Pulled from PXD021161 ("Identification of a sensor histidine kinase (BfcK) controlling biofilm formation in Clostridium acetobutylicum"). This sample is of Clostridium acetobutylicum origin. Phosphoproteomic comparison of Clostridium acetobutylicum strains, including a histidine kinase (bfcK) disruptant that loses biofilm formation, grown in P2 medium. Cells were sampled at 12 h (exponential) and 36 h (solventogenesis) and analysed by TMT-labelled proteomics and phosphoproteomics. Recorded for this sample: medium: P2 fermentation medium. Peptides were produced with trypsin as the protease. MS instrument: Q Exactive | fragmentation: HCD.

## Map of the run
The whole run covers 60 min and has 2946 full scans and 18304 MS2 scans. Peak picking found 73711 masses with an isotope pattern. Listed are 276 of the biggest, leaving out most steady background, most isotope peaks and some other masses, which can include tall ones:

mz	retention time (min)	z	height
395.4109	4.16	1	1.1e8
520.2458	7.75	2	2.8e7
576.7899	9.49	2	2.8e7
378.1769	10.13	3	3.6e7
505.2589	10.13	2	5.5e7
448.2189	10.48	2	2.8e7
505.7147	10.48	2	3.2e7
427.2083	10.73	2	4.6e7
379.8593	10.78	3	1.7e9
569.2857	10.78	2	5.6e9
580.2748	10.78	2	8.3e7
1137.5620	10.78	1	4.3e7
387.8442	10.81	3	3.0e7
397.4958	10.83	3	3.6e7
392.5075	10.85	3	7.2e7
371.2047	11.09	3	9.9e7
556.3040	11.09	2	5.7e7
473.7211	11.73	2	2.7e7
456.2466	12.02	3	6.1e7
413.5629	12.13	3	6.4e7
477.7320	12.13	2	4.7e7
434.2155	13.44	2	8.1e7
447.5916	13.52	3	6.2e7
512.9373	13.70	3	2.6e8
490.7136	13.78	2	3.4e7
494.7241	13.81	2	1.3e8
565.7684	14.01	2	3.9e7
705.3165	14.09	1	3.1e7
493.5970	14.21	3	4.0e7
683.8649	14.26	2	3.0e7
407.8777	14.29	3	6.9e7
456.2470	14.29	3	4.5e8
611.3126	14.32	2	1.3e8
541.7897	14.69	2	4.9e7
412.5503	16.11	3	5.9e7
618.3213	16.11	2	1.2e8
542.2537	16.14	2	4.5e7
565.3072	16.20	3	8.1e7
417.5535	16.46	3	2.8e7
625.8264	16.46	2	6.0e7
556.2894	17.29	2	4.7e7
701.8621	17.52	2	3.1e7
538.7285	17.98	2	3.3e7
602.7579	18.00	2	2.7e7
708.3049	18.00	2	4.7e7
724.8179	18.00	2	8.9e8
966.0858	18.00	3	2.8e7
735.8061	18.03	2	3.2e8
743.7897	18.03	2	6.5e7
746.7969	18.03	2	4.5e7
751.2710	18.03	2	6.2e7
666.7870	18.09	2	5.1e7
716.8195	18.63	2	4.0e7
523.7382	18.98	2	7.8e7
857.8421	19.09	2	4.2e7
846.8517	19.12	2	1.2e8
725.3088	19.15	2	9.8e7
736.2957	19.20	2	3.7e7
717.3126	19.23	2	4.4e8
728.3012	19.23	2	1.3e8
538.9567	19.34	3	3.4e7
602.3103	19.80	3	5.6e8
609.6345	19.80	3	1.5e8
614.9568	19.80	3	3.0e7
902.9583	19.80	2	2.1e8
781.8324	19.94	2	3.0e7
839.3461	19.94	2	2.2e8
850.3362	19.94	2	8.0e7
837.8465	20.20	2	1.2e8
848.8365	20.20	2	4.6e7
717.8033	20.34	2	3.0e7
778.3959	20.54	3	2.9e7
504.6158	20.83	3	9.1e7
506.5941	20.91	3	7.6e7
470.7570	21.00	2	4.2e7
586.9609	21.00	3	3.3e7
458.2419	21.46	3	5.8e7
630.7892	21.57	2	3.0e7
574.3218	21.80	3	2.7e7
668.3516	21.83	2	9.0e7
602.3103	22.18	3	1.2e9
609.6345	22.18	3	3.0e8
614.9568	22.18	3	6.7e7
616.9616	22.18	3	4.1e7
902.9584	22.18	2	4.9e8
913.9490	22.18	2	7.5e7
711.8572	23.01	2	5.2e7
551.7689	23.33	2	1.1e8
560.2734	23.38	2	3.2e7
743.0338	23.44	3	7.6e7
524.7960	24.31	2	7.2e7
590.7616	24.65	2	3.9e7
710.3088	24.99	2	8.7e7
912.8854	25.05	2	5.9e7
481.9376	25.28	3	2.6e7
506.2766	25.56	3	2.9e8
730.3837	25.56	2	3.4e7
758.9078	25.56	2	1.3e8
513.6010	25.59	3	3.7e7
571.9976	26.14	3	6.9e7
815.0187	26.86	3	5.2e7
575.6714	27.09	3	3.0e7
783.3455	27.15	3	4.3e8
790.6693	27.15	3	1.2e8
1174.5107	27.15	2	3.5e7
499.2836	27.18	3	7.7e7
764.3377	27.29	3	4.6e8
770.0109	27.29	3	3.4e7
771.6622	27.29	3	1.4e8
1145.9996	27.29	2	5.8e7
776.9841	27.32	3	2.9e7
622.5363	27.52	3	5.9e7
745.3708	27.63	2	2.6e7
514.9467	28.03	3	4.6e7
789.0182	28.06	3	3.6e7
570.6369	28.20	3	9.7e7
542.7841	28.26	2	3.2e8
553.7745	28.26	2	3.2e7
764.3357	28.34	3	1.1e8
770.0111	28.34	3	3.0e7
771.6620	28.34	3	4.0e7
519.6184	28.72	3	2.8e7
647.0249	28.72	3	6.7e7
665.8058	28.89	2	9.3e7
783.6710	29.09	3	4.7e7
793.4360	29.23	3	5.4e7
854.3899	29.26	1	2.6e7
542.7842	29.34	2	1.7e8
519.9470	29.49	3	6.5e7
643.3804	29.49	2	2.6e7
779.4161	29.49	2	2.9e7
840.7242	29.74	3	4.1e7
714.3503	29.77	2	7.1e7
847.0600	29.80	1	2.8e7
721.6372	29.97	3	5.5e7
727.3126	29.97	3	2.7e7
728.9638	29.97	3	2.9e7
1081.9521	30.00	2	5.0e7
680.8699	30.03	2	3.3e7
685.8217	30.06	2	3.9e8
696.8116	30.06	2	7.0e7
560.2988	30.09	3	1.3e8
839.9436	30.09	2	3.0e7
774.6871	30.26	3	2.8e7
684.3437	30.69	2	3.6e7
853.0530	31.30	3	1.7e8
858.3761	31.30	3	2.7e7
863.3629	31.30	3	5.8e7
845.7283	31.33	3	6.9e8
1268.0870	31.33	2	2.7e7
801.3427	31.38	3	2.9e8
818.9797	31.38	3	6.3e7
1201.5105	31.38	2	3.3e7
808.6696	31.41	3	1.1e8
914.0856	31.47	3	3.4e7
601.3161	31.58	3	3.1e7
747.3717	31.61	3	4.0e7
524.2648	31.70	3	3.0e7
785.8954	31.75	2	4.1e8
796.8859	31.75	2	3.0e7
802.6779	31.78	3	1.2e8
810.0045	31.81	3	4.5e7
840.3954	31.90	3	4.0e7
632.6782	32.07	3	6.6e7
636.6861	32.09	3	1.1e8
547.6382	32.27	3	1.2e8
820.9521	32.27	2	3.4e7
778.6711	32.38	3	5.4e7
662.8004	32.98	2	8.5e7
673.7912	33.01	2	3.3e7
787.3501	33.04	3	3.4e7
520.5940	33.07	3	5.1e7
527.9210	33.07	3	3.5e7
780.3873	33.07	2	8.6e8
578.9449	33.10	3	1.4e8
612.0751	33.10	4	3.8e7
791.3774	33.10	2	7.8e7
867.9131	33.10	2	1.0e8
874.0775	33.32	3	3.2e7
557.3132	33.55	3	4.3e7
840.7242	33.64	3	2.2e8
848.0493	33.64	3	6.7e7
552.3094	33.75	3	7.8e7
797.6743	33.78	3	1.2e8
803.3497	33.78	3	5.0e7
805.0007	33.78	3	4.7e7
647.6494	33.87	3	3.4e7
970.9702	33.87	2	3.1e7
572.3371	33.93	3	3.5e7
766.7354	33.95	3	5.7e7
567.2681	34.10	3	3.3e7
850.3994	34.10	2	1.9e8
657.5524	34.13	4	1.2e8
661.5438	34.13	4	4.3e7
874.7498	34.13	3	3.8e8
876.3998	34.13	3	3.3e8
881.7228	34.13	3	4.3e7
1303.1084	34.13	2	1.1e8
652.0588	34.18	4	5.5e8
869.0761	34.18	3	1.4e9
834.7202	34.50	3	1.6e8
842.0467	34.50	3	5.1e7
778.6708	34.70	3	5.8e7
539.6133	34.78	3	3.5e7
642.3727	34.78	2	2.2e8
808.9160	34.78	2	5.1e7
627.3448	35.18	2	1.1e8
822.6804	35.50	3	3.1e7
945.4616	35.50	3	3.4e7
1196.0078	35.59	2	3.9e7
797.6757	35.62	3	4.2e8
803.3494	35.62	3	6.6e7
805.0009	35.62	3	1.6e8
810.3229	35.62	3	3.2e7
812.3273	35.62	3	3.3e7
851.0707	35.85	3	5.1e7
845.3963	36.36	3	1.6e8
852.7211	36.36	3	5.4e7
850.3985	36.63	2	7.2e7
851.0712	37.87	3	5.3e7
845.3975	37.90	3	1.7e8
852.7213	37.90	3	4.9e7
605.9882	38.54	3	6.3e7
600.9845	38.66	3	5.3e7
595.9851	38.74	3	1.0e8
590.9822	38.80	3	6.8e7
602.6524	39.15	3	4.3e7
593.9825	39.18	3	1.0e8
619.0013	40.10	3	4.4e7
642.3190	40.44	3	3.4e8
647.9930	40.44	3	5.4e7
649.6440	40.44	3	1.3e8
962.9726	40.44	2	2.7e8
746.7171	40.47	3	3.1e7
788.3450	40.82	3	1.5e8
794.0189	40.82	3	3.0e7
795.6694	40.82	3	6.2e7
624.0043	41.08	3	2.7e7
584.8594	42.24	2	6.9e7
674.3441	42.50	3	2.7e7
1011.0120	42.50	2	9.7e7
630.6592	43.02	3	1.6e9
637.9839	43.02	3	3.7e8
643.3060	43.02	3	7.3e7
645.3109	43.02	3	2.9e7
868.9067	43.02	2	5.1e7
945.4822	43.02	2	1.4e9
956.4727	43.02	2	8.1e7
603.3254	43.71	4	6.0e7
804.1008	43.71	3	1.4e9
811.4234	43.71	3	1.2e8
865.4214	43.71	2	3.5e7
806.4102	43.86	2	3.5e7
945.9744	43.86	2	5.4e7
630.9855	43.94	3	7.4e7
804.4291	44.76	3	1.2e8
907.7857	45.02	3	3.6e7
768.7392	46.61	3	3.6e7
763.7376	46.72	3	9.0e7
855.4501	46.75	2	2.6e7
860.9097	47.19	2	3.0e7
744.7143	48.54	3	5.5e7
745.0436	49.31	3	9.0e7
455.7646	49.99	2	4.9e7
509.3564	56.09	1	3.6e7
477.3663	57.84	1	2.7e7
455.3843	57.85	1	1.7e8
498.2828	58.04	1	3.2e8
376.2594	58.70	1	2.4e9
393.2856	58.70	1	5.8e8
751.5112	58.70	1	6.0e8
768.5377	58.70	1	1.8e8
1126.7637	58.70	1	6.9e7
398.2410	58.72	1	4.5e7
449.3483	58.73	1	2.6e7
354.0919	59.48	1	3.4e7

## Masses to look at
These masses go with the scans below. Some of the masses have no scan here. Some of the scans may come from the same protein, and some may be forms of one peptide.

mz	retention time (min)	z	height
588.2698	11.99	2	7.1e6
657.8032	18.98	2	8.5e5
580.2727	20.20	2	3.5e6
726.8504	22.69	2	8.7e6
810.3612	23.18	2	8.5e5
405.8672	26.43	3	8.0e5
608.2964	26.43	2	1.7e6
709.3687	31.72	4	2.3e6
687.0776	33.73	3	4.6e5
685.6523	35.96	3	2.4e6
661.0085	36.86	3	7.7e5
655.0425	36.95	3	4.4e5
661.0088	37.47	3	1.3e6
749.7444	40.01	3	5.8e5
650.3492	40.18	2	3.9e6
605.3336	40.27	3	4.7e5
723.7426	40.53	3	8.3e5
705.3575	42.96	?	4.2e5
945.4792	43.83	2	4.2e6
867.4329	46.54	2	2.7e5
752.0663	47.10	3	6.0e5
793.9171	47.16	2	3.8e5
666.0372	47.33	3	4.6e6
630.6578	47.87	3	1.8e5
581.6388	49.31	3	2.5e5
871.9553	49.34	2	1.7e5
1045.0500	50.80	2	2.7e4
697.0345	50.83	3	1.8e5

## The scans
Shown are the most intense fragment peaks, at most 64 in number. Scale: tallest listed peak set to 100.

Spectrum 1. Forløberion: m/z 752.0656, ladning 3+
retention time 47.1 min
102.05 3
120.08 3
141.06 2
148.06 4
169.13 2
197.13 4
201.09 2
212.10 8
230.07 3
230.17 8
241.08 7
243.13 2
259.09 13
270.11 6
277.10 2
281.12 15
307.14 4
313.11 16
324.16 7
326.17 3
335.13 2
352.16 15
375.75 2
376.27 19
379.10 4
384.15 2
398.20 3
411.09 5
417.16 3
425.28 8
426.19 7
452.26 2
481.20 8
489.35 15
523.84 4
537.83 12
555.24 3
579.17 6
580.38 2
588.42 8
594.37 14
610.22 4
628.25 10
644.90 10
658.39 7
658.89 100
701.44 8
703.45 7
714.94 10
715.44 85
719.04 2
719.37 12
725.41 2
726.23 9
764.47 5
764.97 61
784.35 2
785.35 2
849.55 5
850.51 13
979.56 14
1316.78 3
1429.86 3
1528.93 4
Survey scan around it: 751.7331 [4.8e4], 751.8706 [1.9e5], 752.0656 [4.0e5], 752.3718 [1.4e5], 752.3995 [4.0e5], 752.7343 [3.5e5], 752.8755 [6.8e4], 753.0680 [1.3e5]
Interpretation: [TMT6plex]-YK[TMT6plex]VPQLEIVPNS[Phospho]AEE, 99%
Source protein: Alpha-S1-casein (CSN1S1, P02662, Bos taurus), a common contaminant
Ions assigned: 102.05 [imm(E)], 148.06 [y1+], 169.13 [int VP-CO], 197.13 [int VP], 201.09 [int AE], 212.10 [int PN], 230.17 [tag ion], 243.13 [int LE], 259.09 [y2-H2O+], 277.10 [y2+], 375.75 [b2++], 379.10 [int PNS[Phospho]], 417.16 [y4-H3PO4+], 425.28 [b3++], 537.83 [b5++], 579.17 [int PNS[Phospho]AE], 594.37 [b6++], 628.25 [y6-H3PO4+], 658.89 [b7++], 715.44 [b8++], 726.23 [y6+], 764.97 [b9++], 849.55 [b3+], 1316.78 [b7+], 1429.86 [b8+], 1528.93 [b9+]

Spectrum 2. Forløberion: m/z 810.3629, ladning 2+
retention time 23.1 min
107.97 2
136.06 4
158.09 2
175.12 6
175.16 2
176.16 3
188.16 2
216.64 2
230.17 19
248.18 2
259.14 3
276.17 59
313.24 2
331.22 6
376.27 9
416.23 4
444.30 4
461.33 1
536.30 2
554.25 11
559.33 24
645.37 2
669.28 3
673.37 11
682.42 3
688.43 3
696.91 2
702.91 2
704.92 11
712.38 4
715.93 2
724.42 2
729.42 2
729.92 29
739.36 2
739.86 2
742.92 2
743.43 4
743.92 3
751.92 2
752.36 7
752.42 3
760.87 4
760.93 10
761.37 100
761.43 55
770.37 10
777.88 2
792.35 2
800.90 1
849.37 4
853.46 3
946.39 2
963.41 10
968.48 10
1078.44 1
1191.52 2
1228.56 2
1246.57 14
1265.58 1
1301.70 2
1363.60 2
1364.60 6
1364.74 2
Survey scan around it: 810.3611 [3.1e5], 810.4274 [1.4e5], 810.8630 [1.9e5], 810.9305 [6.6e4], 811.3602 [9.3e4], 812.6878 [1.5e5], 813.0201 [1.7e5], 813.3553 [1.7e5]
Interpretation: [TMT6plex]-TIDNPT[Phospho]DYDTR, 99%
Source protein: NADH-dependent butanol dehydrogenase (CA_C3392, Q97DT0)
Ions assigned: 158.09 [y1-NH3+], 175.12 [y1+], 230.17 [tag ion], 259.14 [y2-NH3+], 276.17 [y2+], 331.22 [b1+], 444.30 [b2+], 554.25 [y4+], 559.33 [b3+], 669.28 [y5+], 673.37 [b4+], 761.37 [precursor-H3PO4++], 849.37 [y7-H3PO4+], 853.46 [b6-H3PO4+], 963.41 [y8-H3PO4+], 968.48 [b7-H3PO4+], 1078.44 [y9-H3PO4+], 1191.52 [y10-H3PO4+], 1246.57 [b9-H3PO4+]

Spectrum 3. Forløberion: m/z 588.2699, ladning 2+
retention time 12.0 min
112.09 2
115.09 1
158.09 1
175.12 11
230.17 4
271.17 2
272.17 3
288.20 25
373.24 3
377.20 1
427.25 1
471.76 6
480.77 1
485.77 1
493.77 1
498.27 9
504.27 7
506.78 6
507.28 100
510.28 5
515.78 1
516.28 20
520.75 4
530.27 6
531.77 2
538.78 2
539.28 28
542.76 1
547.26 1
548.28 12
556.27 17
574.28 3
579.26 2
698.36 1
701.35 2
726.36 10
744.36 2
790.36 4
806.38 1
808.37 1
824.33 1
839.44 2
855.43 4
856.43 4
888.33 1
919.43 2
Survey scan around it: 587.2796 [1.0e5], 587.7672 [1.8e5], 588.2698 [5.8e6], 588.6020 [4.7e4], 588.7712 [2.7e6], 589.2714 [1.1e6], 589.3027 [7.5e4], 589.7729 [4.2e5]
Interpretation: [TMT6plex]-M[Oxidation]NT[Phospho]SEIR, 98%
Source protein: 2-oxoglutarate/malate translocator (CA_C1590, Q97IQ0)
Ions assigned: 112.09 [imm(R-NH3)], 158.09 [y1-NH3+], 175.12 [y1+], 230.17 [tag ion], 271.17 [y2-NH3+], 288.20 [y2+], 377.20 [b1+], 427.25 [b2-CH4SO+], 504.27 [y4+], 539.28 [precursor-H3PO4++], 556.27 [precursor-CH4SO++], 574.28 [b3-H3PO4+], 579.26 [precursor-H2O++], 701.35 [y6-H3PO4+], 790.36 [b5-H3PO4+], 824.33 [b5-CH4SO+], 888.33 [b5+]

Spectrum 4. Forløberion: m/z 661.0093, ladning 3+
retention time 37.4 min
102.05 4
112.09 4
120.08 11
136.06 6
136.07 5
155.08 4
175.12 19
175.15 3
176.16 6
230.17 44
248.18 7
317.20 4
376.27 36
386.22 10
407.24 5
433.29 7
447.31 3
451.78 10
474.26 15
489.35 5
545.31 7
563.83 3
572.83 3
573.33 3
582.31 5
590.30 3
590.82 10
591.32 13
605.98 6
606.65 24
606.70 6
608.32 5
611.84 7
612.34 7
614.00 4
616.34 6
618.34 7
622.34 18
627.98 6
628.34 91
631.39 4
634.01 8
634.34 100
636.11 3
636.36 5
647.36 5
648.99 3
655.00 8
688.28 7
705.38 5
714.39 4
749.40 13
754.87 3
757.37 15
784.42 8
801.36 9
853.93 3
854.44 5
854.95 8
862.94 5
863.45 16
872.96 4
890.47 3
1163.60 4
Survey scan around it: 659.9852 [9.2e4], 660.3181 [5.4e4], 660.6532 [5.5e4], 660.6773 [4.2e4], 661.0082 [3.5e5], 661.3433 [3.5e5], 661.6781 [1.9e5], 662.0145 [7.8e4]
Interpretation: [TMT6plex]-SS[Phospho]GFIPGIRPGEPTTR, 85%
Source protein: Protein translocase subunit SecY (seqY, Q97EJ8)
Ions assigned: 102.05 [imm(E)], 112.09 [imm(R-NH3)], 120.08 [imm(F)], 175.12 [y1+], 230.17 [tag ion], 317.20 [b1+], 386.22 [b2-H3PO4+], 474.26 [y4+], 563.83 [b9-H3PO4++], 582.31 [y11-NH3++], 590.30 [b4-H3PO4+], 590.82 [y11++], 591.32 [y11++ iso1], 628.34 [precursor-H3PO4+++], 647.36 [y12++], 655.00 [precursor-H2O+++], 688.28 [b4+], 705.38 [b12-H3PO4++], 749.40 [y14++], 757.37 [y7+], 801.36 [b5+], 854.95 [b15-H3PO4++], 1163.60 [y11-NH3+]

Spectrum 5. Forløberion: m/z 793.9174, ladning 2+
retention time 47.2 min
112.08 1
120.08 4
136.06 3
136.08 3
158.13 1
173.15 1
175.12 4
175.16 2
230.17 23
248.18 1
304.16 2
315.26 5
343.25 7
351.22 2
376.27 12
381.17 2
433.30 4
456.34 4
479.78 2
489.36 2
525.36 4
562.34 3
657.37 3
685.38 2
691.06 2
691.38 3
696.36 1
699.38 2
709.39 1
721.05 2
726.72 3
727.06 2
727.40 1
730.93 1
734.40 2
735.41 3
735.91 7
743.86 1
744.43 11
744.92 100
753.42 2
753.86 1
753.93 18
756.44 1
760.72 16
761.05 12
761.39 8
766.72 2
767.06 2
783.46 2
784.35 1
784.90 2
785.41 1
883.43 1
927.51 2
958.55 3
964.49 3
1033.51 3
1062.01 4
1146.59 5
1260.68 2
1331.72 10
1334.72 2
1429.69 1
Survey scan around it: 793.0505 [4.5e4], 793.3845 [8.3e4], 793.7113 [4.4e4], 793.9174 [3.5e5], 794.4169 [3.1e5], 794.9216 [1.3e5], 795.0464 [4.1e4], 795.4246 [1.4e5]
Interpretation: [TMT6plex]-ILS[Phospho]C[Carbamidomethyl]IEEGK[TMT6plex], 99%
Source protein: Membrane associated methyl-accepting chemotaxis protein with HAMP domain (CA_C3352, Q97DW8)
Ions assigned: 230.17 [tag ion], 315.26 [a1+], 343.25 [b1+], 376.27 [y1+], 433.30 [y2+], 456.34 [b2+], 525.36 [b3-H3PO4+], 562.34 [y3+], 685.38 [b4-H3PO4+], 691.38 [y4+], 744.92 [precursor-H3PO4++], 784.90 [precursor-H2O++], 927.51 [b6-H3PO4+], 964.49 [y6+], 1033.51 [y7-H3PO4+], 1146.59 [y8-H3PO4+]

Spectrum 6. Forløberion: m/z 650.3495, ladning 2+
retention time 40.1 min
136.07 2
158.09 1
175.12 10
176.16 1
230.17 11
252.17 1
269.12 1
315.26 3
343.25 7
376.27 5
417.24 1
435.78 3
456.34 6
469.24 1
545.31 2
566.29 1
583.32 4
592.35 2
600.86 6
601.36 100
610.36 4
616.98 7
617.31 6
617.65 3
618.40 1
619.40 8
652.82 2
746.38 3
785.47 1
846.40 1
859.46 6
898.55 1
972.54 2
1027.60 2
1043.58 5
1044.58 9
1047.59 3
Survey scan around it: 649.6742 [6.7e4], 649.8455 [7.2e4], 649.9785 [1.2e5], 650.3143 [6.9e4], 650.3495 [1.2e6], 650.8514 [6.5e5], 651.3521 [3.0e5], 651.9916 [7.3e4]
Interpretation: [TMT6plex]-LIYPS[Phospho]IER, 99%
Source protein: Transcription accessory protein TEX, RNA-binding protein containing S1 domain (CA_C2842, Q97F98)
Ions assigned: 136.07 [imm(Y)], 158.09 [y1-NH3+], 175.12 [y1+], 230.17 [tag ion], 315.26 [a1+], 343.25 [b1+], 417.24 [y3+], 456.34 [b2+], 583.32 [y5-H3PO4+], 601.36 [precursor-H3PO4++], 619.40 [b3+], 746.38 [y6-H3PO4+], 785.47 [b5-H3PO4+], 859.46 [y7-H3PO4+], 898.55 [b6-H3PO4+], 1027.60 [b7-H3PO4+]

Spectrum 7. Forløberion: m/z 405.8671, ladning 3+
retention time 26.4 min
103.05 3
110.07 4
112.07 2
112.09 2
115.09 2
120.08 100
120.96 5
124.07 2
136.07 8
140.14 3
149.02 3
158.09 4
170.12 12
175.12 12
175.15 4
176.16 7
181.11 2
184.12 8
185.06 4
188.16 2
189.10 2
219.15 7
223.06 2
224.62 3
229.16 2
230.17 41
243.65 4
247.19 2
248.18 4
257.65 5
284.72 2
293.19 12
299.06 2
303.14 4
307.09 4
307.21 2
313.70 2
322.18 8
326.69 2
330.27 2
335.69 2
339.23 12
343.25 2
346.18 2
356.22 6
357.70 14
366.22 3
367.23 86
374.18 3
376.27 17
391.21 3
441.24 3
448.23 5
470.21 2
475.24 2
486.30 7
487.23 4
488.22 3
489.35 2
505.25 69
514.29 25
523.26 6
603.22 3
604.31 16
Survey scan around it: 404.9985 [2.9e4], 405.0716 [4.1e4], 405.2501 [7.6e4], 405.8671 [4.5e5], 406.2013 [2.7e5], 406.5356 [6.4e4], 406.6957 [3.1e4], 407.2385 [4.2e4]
Interpretation: [TMT6plex]-HFVGGS[Phospho]FR, 99%
Source protein: Prephenate dehydrogenase (CA_C0893, Q97KM4)
Ions assigned: 110.07 [imm(H)], 112.09 [imm(R-NH3)], 120.08 [imm(F)], 158.09 [y1-NH3+], 175.12 [y1+], 184.12 [b1++], 224.62 [y4-H3PO4++], 230.17 [tag ion], 257.65 [b2++], 322.18 [y2+], 326.69 [b4-H2O++], 335.69 [b4++], 339.23 [a1+], 367.23 [b1+], 391.21 [y3-H3PO4+], 448.23 [y4-H3PO4+], 486.30 [a2+], 505.25 [y5-H3PO4+], 514.29 [b2+], 603.22 [y5+], 604.31 [y6-H3PO4+]

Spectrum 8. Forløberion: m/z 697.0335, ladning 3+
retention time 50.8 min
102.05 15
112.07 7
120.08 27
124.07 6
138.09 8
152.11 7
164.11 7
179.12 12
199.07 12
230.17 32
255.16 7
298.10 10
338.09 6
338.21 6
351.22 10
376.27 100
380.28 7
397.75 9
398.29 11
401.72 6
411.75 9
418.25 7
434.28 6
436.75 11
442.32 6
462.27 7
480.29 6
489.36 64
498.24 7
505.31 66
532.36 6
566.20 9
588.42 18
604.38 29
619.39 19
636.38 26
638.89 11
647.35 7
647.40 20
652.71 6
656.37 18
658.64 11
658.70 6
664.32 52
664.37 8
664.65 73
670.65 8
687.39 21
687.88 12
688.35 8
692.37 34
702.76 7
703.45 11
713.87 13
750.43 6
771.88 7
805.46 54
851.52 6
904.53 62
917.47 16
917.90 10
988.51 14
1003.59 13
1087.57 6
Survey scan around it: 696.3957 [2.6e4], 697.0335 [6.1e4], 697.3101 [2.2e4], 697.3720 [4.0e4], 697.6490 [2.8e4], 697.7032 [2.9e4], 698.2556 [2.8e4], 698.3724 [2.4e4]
Interpretation: [TMT6plex]-IFSDIVVADS[Phospho]EVEK[TMT6plex], 99%
Source protein: Peptidil-prolyl cis-trans isomerase (CA_C0279, Q97MB9)
Ions assigned: 102.05 [imm(E)], 120.08 [imm(F)], 230.17 [tag ion], 376.27 [y1+], 401.72 [y5-H3PO4++], 505.31 [y2+], 604.38 [y3+], 664.37 [precursor-H3PO4+++], 692.37 [b4+], 805.46 [b5+], 904.53 [b6+], 917.47 [y6-H3PO4+], 988.51 [y7-H3PO4+], 1003.59 [b7+], 1087.57 [y8-H3PO4+]

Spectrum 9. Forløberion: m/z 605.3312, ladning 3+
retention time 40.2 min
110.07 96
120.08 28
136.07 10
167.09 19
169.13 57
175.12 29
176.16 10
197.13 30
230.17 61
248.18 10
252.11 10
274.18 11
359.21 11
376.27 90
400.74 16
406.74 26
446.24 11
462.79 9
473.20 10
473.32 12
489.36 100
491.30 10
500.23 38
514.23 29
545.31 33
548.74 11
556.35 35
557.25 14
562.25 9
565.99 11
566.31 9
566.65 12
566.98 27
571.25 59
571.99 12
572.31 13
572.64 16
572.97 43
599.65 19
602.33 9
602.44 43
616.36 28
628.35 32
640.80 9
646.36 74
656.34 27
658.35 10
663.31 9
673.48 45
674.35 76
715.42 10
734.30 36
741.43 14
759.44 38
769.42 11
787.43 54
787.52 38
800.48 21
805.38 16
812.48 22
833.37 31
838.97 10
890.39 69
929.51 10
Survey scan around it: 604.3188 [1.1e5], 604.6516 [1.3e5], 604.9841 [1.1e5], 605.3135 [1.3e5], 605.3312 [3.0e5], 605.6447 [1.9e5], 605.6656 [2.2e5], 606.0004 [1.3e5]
Interpretation: [TMT6plex]-Y[Phospho]FNVGHNAILK[TMT6plex], 99%
Source protein: Oligopeptide ABC transporter, ATPase component (oppF, Q97D52)
Ions assigned: 110.07 [imm(H)], 120.08 [imm(F)], 136.07 [imm(Y)], 230.17 [tag ion], 252.11 [int HN], 376.27 [y1+], 462.79 [y6++], 473.20 [b1+], 489.36 [y2+], 491.30 [y7++], 514.23 [b6++], 562.25 [b7-H2O++], 571.25 [b7++], 599.65 [precursor-NH3+++], 602.44 [y3+], 663.31 [b9++], 673.48 [y4+], 734.30 [b3+], 787.52 [y5+], 805.38 [a4+], 833.37 [b4+], 890.39 [b5+]

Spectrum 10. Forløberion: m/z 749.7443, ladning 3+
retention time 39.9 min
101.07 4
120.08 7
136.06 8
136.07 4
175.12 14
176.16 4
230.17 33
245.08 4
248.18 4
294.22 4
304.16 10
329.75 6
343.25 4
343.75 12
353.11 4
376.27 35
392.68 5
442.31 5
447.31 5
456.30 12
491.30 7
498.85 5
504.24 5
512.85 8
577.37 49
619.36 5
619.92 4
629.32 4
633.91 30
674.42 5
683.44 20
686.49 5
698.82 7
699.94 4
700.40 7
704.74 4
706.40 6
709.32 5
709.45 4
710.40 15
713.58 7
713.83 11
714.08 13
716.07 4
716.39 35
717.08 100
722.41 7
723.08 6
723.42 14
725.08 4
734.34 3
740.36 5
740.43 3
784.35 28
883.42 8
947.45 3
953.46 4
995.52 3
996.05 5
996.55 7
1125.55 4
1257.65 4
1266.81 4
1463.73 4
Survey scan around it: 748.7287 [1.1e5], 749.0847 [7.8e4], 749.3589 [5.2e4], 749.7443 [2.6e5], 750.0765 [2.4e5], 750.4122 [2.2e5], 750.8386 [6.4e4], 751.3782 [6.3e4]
Interpretation: [TMT6plex]-K[TMT6plex]VPQLEIVPNS[Phospho]AEER, 99%
Source protein: Alpha-S1-casein (CSN1S1, P02662, Bos taurus), a common contaminant
Ions assigned: 101.07 [imm(Q)], 175.12 [y1+], 230.17 [tag ion], 294.22 [b1++], 304.16 [y2+], 343.75 [b2++], 392.68 [y7-H3PO4++], 456.30 [b4++], 504.24 [y4+], 512.85 [b5++], 577.37 [b6++], 633.91 [b7++], 683.44 [b8++], 686.49 [b2+], 717.08 [precursor-H3PO4+++], 784.35 [y7-H3PO4+], 883.42 [y8-H3PO4+], 1125.55 [y10-H3PO4+], 1266.81 [b7+], 1463.73 [y13-H3PO4+]

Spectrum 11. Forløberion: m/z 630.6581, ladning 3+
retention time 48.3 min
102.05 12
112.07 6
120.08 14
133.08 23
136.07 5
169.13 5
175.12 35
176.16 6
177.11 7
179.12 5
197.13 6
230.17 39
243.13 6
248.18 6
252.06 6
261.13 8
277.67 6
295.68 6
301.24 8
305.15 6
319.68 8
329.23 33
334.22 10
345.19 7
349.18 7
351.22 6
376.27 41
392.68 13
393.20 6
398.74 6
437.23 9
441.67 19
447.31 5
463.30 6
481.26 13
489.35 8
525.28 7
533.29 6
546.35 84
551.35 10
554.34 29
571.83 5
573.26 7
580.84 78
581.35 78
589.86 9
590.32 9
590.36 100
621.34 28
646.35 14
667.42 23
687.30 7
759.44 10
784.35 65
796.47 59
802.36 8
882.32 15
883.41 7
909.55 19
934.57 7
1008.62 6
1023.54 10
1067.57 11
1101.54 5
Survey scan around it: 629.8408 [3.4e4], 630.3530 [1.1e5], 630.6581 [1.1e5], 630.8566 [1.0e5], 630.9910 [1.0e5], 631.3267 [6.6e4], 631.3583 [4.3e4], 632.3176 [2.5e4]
Relative to scan 10, this peptide measures about 357.26 Da lighter. Recurring here: that scan's y1+. Shifted by that mass: scan 10's b2+ to 329.23 (b1+ here), b7+ to 909.55 (b6+ here).
Interpretation: [TMT6plex]-VPQLEIVPNS[Phospho]AEER, 99%
Source protein: Alpha-S1-casein (CSN1S1, P02662, Bos taurus), a common contaminant
Ions assigned: 102.05 [imm(E)], 175.12 [y1+], 230.17 [tag ion], 301.24 [a1+], 329.23 [b1+], 392.68 [y7-H3PO4++], 441.67 [y7++], 554.34 [b3+], 573.26 [y5-H3PO4+], 667.42 [b4+], 687.30 [y6-H3PO4+], 784.35 [y7-H3PO4+], 796.47 [b5+], 882.32 [y7+], 883.41 [y8-H3PO4+], 909.55 [b6+], 1008.62 [b7+]

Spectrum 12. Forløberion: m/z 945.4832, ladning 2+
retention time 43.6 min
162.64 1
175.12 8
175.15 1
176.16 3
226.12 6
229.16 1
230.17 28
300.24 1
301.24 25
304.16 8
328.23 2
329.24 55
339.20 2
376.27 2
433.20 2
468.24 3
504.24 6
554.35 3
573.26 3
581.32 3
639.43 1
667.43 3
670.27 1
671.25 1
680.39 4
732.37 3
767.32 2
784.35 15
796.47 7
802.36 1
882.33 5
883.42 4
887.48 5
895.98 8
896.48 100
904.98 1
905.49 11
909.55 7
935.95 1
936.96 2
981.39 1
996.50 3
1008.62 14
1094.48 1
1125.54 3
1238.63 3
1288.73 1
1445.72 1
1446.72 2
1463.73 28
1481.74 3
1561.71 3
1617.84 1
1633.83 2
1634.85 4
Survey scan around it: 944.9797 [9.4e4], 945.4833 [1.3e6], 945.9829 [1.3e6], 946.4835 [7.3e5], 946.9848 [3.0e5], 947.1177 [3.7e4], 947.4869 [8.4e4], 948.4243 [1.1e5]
The same neutral mass as scan 11, in a different charge state, but 5 min earlier. Recurring here: scan 11's b1+, b3+, b4+, b5+, b6+, b7+, y1+ and y7+.
Interpretation: [TMT6plex]-VPQLEIVPNS[Phospho]AEER, 99%
Source protein: Alpha-S1-casein (CSN1S1, P02662, Bos taurus), a common contaminant
Ions assigned: 175.12 [y1+], 226.12 [int PQ], 230.17 [tag ion], 301.24 [a1+], 304.16 [y2+], 329.24 [b1+], 339.20 [int PQL], 433.20 [y3+], 468.24 [int PQLE], 504.24 [y4+], 554.35 [b3+], 573.26 [y5-H3PO4+], 581.32 [int PQLEI], 639.43 [a4+], 667.43 [b4+], 680.39 [int PQLEIV], 732.37 [y13-H3PO4++], 784.35 [y7-H3PO4+], 796.47 [b5+], 882.33 [y7+], 883.42 [y8-H3PO4+], 896.48 [precursor-H3PO4++], 909.55 [b6+], 936.96 [precursor-NH3++], 981.39 [y8+], 996.50 [y9-H3PO4+], 1008.62 [b7+], 1094.48 [y9+], 1125.54 [y10-H3PO4+], 1238.63 [y11-H3PO4+], 1288.73 [b10-H3PO4+], 1463.73 [y13-H3PO4+], 1561.71 [y13+]

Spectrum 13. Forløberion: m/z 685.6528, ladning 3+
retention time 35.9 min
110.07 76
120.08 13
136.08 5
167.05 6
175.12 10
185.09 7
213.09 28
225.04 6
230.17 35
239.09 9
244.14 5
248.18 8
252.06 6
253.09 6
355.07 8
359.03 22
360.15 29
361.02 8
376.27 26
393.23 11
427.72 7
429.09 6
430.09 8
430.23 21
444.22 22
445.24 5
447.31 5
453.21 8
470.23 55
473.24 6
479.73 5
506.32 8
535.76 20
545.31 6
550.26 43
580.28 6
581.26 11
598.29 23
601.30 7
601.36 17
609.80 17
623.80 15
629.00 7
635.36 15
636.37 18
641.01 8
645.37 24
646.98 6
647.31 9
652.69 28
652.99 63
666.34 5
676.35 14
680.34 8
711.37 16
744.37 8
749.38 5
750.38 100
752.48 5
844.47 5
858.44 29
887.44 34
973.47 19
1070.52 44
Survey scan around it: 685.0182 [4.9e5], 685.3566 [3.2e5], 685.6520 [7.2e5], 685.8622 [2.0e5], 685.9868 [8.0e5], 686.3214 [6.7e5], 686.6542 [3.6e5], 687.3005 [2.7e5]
Interpretation: [TMT6plex]-YIEDHPDFIQPES[Phospho]R, 99%
Source protein: Methionine--tRNA ligase (metG, Q97EW5)
Ions assigned: 110.07 [imm(H)], 120.08 [imm(F)], 136.08 [imm(Y)], 175.12 [y1+], 185.09 [int PD-CO], 213.09 [int PD], 230.17 [tag ion], 244.14 [y2-H3PO4+], 253.09 [int DH], 360.15 [int PDF], 393.23 [b1+], 444.22 [b5++], 470.23 [y4-H3PO4+], 473.24 [int PDFI], 506.32 [b2+], 535.76 [y9-H3PO4++], 550.26 [b7++], 598.29 [y5-H3PO4+], 601.30 [int PDFIQ], 623.80 [b8++], 635.36 [b3+], 652.99 [precursor-H3PO4+++], 680.34 [b9++], 711.37 [y6-H3PO4+], 744.37 [b10++], 750.38 [b4+], 858.44 [y7-H3PO4+], 887.44 [b5+], 973.47 [y8-H3PO4+], 1070.52 [y9-H3PO4+]

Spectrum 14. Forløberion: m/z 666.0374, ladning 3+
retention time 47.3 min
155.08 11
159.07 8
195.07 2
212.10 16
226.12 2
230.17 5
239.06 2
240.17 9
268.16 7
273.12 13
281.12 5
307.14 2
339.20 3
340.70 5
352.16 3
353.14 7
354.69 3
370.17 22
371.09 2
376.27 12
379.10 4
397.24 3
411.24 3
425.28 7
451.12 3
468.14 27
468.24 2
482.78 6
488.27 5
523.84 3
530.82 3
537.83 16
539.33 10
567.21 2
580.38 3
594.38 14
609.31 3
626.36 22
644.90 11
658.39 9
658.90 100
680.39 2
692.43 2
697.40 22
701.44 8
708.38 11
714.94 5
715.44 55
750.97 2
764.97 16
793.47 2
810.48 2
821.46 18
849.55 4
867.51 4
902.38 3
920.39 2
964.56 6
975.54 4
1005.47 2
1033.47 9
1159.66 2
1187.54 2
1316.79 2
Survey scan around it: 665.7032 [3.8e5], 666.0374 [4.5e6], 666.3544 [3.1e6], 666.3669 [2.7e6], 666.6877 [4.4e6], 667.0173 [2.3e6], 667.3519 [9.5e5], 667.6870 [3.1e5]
Against scan 1, this peptide measures about 258.08 Da lighter. Shared peaks include scan 1's b3+, b3++, b5++, b6++, b7+, b7++, b8++ and b9++. Moved by the same mass: scan 1's y6+ to 468.14 (y4+ here).
Interpretation: [TMT6plex]-YK[TMT6plex]VPQLEIVPNS[Phospho]A, 99%
Source protein: Alpha-S1-casein (CSN1S1, P02662, Bos taurus), a common contaminant
Ions assigned: 159.07 [y2-H3PO4+], 212.10 [int PN], 226.12 [int PQ], 230.17 [tag ion], 273.12 [y3-H3PO4+], 339.20 [int PQL], 370.17 [y4-H3PO4+], 371.09 [y3+], 379.10 [int PNS[Phospho]], 425.28 [b3++], 451.12 [y4-NH3+], 468.14 [y4+], 468.24 [int PQLE], 537.83 [b5++], 567.21 [y5+], 594.38 [b6++], 658.90 [b7++], 680.39 [int PQLEIV], 715.44 [b8++], 764.97 [b9++], 849.55 [b3+], 1316.79 [b7+]

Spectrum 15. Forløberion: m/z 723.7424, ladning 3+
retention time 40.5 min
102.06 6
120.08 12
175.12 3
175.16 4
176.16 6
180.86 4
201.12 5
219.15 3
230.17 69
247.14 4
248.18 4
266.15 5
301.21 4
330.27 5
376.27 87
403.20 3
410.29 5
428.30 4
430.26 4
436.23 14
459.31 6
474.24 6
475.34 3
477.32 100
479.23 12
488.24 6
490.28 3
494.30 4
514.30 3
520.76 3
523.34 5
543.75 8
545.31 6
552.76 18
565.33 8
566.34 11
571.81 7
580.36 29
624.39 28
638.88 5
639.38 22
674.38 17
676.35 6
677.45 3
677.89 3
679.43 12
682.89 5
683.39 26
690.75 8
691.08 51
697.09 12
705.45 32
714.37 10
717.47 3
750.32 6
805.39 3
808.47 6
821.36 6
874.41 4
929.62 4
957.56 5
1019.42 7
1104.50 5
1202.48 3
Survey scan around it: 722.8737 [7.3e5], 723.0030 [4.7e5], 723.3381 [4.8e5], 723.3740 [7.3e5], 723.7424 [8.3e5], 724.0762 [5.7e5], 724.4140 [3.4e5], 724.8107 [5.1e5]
Interpretation: [TMT6plex]-AEGNK[TMT6plex]S[Phospho]DVLIEVK[TMT6plex], 85%
Source protein: Oligopeptide ABC transporter, ATPase component (oppF, Q97D52)
Ions assigned: 102.06 [imm(E)], 230.17 [tag ion], 301.21 [b1+], 376.27 [y1+], 475.34 [y2+], 514.30 [b6-H3PO4++], 571.81 [b7-H3PO4++], 677.89 [b9-H3PO4++], 691.08 [precursor-H3PO4+++], 717.47 [y4+], 929.62 [y6+]

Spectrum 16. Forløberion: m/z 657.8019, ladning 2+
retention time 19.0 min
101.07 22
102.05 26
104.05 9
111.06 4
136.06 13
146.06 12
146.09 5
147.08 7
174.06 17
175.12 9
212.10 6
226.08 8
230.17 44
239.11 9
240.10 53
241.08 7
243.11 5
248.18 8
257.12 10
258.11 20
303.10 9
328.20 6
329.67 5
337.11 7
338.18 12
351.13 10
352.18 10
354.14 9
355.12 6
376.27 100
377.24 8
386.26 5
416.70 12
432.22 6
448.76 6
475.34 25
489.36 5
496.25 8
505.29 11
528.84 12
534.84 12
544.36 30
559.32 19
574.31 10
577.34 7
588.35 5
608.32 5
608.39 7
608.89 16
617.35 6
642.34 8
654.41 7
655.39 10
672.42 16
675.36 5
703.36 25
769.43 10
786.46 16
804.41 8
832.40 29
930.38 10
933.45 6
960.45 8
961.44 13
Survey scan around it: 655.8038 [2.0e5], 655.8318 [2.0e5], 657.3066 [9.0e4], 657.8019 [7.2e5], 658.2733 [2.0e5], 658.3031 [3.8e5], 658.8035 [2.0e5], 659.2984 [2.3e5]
Interpretation: [Acetyl]-MEQNQS[Phospho]VK[TMT6plex], 99%
Source protein: Uncharacterized conserved membrane protein (CA_C2649, Q97FS8)
Ions assigned: 101.07 [imm(Q)], 102.05 [imm(E)], 104.05 [imm(M)], 146.06 [a1+], 174.06 [b1+], 230.17 [tag ion], 303.10 [b2+], 376.27 [y1+], 475.34 [y2+], 544.36 [y3-H3PO4+], 642.34 [y3+], 672.42 [y4-H3PO4+], 786.46 [y5-H3PO4+]

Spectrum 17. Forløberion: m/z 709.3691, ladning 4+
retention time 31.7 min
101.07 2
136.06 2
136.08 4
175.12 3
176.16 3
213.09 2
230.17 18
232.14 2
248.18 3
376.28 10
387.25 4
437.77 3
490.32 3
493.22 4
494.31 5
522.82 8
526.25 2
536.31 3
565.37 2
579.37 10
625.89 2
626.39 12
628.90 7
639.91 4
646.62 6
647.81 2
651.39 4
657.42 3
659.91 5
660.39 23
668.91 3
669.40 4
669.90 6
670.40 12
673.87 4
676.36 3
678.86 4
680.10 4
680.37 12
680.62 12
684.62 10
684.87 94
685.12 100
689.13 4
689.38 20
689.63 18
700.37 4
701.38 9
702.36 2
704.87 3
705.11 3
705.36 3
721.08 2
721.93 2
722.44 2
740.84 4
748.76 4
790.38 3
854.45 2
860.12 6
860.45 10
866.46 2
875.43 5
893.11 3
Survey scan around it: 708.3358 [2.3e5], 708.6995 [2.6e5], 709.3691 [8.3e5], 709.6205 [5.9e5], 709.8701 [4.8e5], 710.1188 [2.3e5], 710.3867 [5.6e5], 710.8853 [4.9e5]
Interpretation: [TMT6plex]-K[TMT6plex]GETLGLVGESGC[Carbamidomethyl]GK[TMT6plex]T[Phospho]TC[Carbamidomethyl]GR, 50% or [TMT6plex]-K[TMT6plex]GETLGLVGES[Phospho]GC[Carbamidomethyl]GK[TMT6plex]TTC[Carbamidomethyl]GR, 40%
The peaks do not settle the modification site.
Source protein: Oligopeptide ABC transporter, ATPase component (oppF, Q97D52)
Ions assigned, assuming the first: 175.12 [y1+], 230.17 [tag ion], 232.14 [y2+], 387.25 [b3++], 437.77 [b4++], 493.22 [y4+], 494.31 [b5++], 522.82 [b6++], 579.37 [b7++], 628.90 [b8++], 647.81 [y10-H3PO4++], 657.42 [b9++], 684.87 [precursor-H3PO4++++], 685.12 [precursor-H3PO4++++ iso1], 704.87 [precursor-H2O++++], 705.11 [precursor-NH3++++], 705.36 [precursor-NH3++++ iso1], 721.08 [b15+++], 721.93 [b10++], 722.44 [b10++ iso1], 740.84 [y12-H3PO4++], 790.38 [y13-H3PO4++], 875.43 [y15-H3PO4++]

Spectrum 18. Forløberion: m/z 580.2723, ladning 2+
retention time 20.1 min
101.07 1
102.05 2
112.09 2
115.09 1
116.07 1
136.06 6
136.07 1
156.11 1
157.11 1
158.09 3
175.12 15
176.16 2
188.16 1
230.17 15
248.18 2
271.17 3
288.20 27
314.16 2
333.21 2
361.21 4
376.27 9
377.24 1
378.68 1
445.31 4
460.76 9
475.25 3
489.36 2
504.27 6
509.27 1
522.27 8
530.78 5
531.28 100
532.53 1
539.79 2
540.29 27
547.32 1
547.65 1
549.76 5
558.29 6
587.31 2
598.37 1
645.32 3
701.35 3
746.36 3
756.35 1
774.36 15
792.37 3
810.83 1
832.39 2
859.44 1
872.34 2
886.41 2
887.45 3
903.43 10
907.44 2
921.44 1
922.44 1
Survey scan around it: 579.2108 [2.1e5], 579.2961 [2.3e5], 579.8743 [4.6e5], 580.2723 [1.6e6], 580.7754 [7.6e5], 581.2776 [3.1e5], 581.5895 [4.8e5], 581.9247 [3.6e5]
Compared with scan 3, the neutral mass is about 16.00 Da lighter. The peaks in common include scan 3's y1+, y2+ and y4+. Moved by the same mass: that scan's b1+ to 361.21, b5+ to 872.34.
Interpretation: [TMT6plex]-MNT[Phospho]SEIR, 99%
Source protein: 2-oxoglutarate/malate translocator (CA_C1590, Q97IQ0)
Ions assigned: 102.05 [imm(E)], 112.09 [imm(R-NH3)], 157.11 [y1-H2O+], 158.09 [y1-NH3+], 175.12 [y1+], 230.17 [tag ion], 271.17 [y2-NH3+], 288.20 [y2+], 333.21 [a1+], 361.21 [b1+], 475.25 [b2+], 504.27 [y4+], 531.28 [precursor-H3PO4++], 558.29 [b3-H3PO4+], 587.31 [y5-H3PO4+], 645.32 [b4-H3PO4+], 701.35 [y6-H3PO4+], 774.36 [b5-H3PO4+], 872.34 [b5+], 887.45 [b6-H3PO4+]

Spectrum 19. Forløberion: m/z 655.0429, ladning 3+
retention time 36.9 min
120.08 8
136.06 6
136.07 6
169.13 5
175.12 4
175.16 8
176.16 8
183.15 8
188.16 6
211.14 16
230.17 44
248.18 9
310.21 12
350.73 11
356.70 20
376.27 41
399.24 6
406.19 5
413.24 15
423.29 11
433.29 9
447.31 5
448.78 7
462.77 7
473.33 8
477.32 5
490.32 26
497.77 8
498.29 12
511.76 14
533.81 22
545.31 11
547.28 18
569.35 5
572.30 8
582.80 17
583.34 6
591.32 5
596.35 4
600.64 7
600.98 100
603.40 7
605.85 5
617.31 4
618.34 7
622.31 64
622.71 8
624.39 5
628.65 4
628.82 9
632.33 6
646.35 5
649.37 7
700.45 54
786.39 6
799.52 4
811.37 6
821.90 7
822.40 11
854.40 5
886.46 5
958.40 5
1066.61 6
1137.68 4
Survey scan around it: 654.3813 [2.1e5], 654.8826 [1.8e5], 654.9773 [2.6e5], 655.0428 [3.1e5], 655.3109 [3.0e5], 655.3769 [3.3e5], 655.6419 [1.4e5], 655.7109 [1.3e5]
Interpretation: [TMT6plex]-QRES[Phospho]IVAAVPLNK[TMT6plex], 99%
Source protein: 3-oxoacyl-[acyl-carrier-protein] reductase (fabG, Q97DA6)
Ions assigned: 230.17 [tag ion], 310.21 [int VPL], 350.73 [y4++], 356.70 [b4-H3PO4++], 376.27 [y1+], 413.24 [b5-H3PO4++], 462.77 [b6-H3PO4++], 490.32 [y2+], 498.29 [b7-H3PO4++], 511.76 [b6++], 533.81 [b8-H3PO4++], 547.28 [b7++], 582.80 [b8++], 583.34 [b9-H3PO4++], 603.40 [y3+], 632.33 [b9++], 649.37 [precursor-NH3+++], 700.45 [y4+], 799.52 [y5+], 1066.61 [b8-H3PO4+]

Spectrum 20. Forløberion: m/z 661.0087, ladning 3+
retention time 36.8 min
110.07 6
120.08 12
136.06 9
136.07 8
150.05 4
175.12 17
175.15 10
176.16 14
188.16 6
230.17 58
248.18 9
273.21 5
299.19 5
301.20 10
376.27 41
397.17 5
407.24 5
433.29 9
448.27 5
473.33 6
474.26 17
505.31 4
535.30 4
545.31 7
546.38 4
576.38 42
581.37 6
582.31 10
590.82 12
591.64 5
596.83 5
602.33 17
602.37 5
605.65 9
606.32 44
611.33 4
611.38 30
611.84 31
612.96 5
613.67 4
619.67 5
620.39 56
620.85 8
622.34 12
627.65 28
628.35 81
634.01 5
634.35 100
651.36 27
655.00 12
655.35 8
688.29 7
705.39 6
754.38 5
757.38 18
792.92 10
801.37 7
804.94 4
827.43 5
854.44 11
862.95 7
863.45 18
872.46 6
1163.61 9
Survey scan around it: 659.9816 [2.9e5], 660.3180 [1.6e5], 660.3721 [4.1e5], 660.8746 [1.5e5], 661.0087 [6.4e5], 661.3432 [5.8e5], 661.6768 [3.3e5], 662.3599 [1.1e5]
Same precursor as scan 4. A modification may sit on another residue here, which would move the fragments between the two sites. Shared peaks include that scan's b4+, b5+, y1+, y4+, y7+ and y11++.
Interpretation: [TMT6plex]-S[Phospho]SGFIPGIRPGEPTTR, 85%
Source protein: Protein translocase subunit SecY (seqY, Q97EJ8)
Ions assigned: 120.08 [imm(F)], 175.12 [y1+], 230.17 [tag ion], 397.17 [b1+], 474.26 [y4+], 582.31 [y11-NH3++], 590.82 [y11++], 628.35 [precursor-H3PO4+++], 655.00 [precursor-H2O+++], 688.29 [b4+], 705.39 [b12-H3PO4++], 754.38 [b12++], 757.38 [y7+], 792.92 [y15++], 801.37 [b5+], 1163.61 [y11-NH3+]

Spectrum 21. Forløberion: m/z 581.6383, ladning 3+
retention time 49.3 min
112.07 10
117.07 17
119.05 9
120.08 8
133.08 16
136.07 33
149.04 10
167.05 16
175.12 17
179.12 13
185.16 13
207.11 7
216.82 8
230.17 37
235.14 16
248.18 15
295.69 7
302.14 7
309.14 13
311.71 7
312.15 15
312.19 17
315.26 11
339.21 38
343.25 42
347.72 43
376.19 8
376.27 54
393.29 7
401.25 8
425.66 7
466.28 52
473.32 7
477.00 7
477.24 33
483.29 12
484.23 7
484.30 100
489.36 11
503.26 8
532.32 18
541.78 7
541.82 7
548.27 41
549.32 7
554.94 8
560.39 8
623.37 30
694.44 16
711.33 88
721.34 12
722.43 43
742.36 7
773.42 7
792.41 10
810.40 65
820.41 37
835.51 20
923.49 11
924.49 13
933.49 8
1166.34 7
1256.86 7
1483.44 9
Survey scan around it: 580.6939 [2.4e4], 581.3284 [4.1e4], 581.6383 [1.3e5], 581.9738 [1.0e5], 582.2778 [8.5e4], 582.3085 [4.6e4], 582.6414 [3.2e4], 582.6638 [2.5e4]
Interpretation: [TMT6plex]-IPS[Phospho]NVLVYATSNR, 99%
Source protein: ATPase with chaperone activity, ATP-binding domain, diverged (CA_C3262, Q97E54)
Ions assigned: 136.07 [imm(Y)], 175.12 [y1+], 230.17 [tag ion], 315.26 [a1+], 343.25 [b1+], 376.19 [y3+], 477.24 [y4+], 548.27 [y5+], 623.37 [b4-H3PO4+], 711.33 [y6+], 721.34 [b4+], 722.43 [b5-H3PO4+], 792.41 [a5+], 810.40 [y7+], 820.41 [b5+], 835.51 [b6-H3PO4+], 923.49 [y8+], 933.49 [b6+]

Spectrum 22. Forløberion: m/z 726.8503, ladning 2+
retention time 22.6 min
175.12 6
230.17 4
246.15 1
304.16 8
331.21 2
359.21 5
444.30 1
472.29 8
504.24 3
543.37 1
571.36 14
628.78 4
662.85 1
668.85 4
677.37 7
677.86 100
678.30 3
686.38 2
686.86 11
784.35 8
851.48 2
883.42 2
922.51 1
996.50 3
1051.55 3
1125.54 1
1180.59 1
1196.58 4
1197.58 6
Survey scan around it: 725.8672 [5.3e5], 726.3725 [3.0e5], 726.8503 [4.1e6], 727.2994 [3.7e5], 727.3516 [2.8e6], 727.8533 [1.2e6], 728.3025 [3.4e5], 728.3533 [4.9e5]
Compared with scan 12, the neutral mass is about 437.27 Da lighter. The peaks in common include scan 12's y1+, y2+ and y4+. Moved by the same mass: that scan's b5+ to 359.21 (b1+ here), b6+ to 472.29 (b2+ here), b7+ to 571.36 (b3+ here).
Interpretation: [TMT6plex]-EIVPNS[Phospho]AEER, 99%
Source protein: Alpha-S1-casein (CSN1S1, P02662, Bos taurus), a common contaminant
Ions assigned: 175.12 [y1+], 230.17 [tag ion], 304.16 [y2+], 331.21 [a1+], 359.21 [b1+], 444.30 [a2+], 472.29 [b2+], 504.24 [y4+], 543.37 [a3+], 571.36 [b3+], 677.86 [precursor-H3PO4++], 784.35 [y7-H3PO4+], 851.48 [b6-H3PO4+], 883.42 [y8-H3PO4+], 922.51 [b7-H3PO4+], 996.50 [y9-H3PO4+], 1051.55 [b8-H3PO4+], 1180.59 [b9-H3PO4+]

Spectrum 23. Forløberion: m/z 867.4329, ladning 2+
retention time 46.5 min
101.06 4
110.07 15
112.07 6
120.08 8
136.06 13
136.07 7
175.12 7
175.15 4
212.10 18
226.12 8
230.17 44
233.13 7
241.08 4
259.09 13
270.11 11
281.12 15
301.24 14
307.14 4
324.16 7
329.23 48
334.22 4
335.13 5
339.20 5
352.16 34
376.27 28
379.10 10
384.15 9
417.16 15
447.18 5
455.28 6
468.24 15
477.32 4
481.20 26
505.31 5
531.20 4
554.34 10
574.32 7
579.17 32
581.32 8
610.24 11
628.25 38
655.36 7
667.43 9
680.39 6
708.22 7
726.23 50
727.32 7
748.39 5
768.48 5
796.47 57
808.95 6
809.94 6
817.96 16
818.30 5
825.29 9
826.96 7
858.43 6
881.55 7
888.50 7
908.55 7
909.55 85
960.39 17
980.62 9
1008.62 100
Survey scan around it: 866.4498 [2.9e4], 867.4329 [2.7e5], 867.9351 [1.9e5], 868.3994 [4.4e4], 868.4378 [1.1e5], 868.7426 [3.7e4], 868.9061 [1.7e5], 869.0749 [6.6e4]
Against scan 12, the neutral mass is about 156.10 Da lighter. The peaks in common include scan 12's b1+, b3+, b4+, b5+, b6+ and b7+. Moved by the same mass: that scan's y7+ to 726.23 (y6+ here), y8+ to 825.29 (y7+ here).
Interpretation: [TMT6plex]-VPQLEIVPNS[Phospho]AEE, 99%
Source protein: Alpha-S1-casein (CSN1S1, P02662, Bos taurus), a common contaminant
Ions assigned: 212.10 [int PN], 226.12 [int PQ], 230.17 [tag ion], 259.09 [y2-H2O+], 301.24 [a1+], 329.23 [b1+], 339.20 [int PQL], 379.10 [int PNS[Phospho]], 417.16 [y4-H3PO4+], 455.28 [int LEIV], 468.24 [int PQLE], 531.20 [y5-H3PO4+], 554.34 [b3+], 579.17 [int PNS[Phospho]AE], 581.32 [int PQLEI], 628.25 [y6-H3PO4+], 667.43 [b4+], 680.39 [int PQLEIV], 708.22 [y6-H2O+], 726.23 [y6+], 727.32 [y7-H3PO4+], 768.48 [a5+], 796.47 [b5+], 825.29 [y7+], 881.55 [a6+], 909.55 [b6+], 980.62 [a7+], 1008.62 [b7+]

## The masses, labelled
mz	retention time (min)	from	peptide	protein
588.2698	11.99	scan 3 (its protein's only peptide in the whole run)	[TMT6plex]-M[Oxidation]NT[Phospho]SEIR	2-oxoglutarate/malate translocator (Q97IQ0) (rests on one peptide)
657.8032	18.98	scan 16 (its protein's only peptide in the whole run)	[Acetyl]-MEQNQS[Phospho]VK[TMT6plex]	Uncharacterized conserved membrane protein (Q97FS8) (rests on one peptide)
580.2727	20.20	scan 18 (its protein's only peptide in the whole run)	[TMT6plex]-MNT[Phospho]SEIR	2-oxoglutarate/malate translocator (Q97IQ0) (rests on one peptide)
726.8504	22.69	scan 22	[TMT6plex]-EIVPNS[Phospho]AEER	CSN1S1 of Bos taurus, a contaminant
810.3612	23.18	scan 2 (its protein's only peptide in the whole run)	[TMT6plex]-TIDNPT[Phospho]DYDTR	NADH-dependent butanol dehydrogenase (Q97DT0) (rests on one peptide)
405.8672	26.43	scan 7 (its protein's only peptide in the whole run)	[TMT6plex]-HFVGGS[Phospho]FR	Prephenate dehydrogenase (Q97KM4) (rests on one peptide)
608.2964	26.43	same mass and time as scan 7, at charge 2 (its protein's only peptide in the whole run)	[TMT6plex]-HFVGGS[Phospho]FR	Prephenate dehydrogenase (Q97KM4) (rests on one peptide)
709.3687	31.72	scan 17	[TMT6plex]-K[TMT6plex]GETLGLVGESGC[Carbamidomethyl]GK[TMT6plex]T[Phospho]TC[Carbamidomethyl]GR (site uncertain)	oppF
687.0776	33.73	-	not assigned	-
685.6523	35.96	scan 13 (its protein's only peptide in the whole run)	[TMT6plex]-YIEDHPDFIQPES[Phospho]R	metG (rests on one peptide)
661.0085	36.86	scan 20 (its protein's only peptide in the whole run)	[TMT6plex]-S[Phospho]SGFIPGIRPGEPTTR	seqY (rests on one peptide)
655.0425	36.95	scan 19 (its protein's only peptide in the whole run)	[TMT6plex]-QRES[Phospho]IVAAVPLNK[TMT6plex]	fabG (rests on one peptide)
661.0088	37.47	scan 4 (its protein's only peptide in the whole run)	[TMT6plex]-SS[Phospho]GFIPGIRPGEPTTR	seqY (rests on one peptide)
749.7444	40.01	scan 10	[TMT6plex]-K[TMT6plex]VPQLEIVPNS[Phospho]AEER	CSN1S1 of Bos taurus, a contaminant
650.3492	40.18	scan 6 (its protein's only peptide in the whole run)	[TMT6plex]-LIYPS[Phospho]IER	Transcription accessory protein TEX, RNA-binding protein containing S1 domain (Q97F98) (rests on one peptide)
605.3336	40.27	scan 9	[TMT6plex]-Y[Phospho]FNVGHNAILK[TMT6plex]	oppF
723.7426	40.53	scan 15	[TMT6plex]-AEGNK[TMT6plex]S[Phospho]DVLIEVK[TMT6plex]	oppF
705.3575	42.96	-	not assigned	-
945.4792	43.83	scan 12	[TMT6plex]-VPQLEIVPNS[Phospho]AEER	CSN1S1 of Bos taurus, a contaminant
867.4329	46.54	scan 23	[TMT6plex]-VPQLEIVPNS[Phospho]AEE	CSN1S1 of Bos taurus, a contaminant
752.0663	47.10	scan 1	[TMT6plex]-YK[TMT6plex]VPQLEIVPNS[Phospho]AEE	CSN1S1 of Bos taurus, a contaminant
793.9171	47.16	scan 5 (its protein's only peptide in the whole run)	[TMT6plex]-ILS[Phospho]C[Carbamidomethyl]IEEGK[TMT6plex]	Membrane associated methyl-accepting chemotaxis protein with HAMP domain (Q97DW8) (rests on one peptide)
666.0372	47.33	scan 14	[TMT6plex]-YK[TMT6plex]VPQLEIVPNS[Phospho]A	CSN1S1 of Bos taurus, a contaminant
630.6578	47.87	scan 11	[TMT6plex]-VPQLEIVPNS[Phospho]AEER	CSN1S1 of Bos taurus, a contaminant
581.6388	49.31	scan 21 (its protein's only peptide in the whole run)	[TMT6plex]-IPS[Phospho]NVLVYATSNR	ATPase with chaperone activity, ATP-binding domain, diverged (Q97E54) (rests on one peptide)
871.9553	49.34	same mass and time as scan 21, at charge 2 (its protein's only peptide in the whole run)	[TMT6plex]-IPS[Phospho]NVLVYATSNR	ATPase with chaperone activity, ATP-binding domain, diverged (Q97E54) (rests on one peptide)
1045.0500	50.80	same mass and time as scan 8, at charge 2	[TMT6plex]-IFSDIVVADS[Phospho]EVEK[TMT6plex]	Peptidil-prolyl cis-trans isomerase (Q97MB9)
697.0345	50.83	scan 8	[TMT6plex]-IFSDIVVADS[Phospho]EVEK[TMT6plex]	Peptidil-prolyl cis-trans isomerase (Q97MB9)

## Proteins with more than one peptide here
- Scans 1, 10, 11, 12, 14, 22 and 23: 6 peptides of Alpha-S1-casein (CSN1S1, P02662, Bos taurus), a common contaminant. These scans cover residues 119-134 of its 214 residues.
- Scans 9, 15 and 17: 3 peptides of Oligopeptide ABC transporter, ATPase component (oppF, Q97D52). These scans cover residues 2-14, 19-29 and 40-59 of its 322 residues.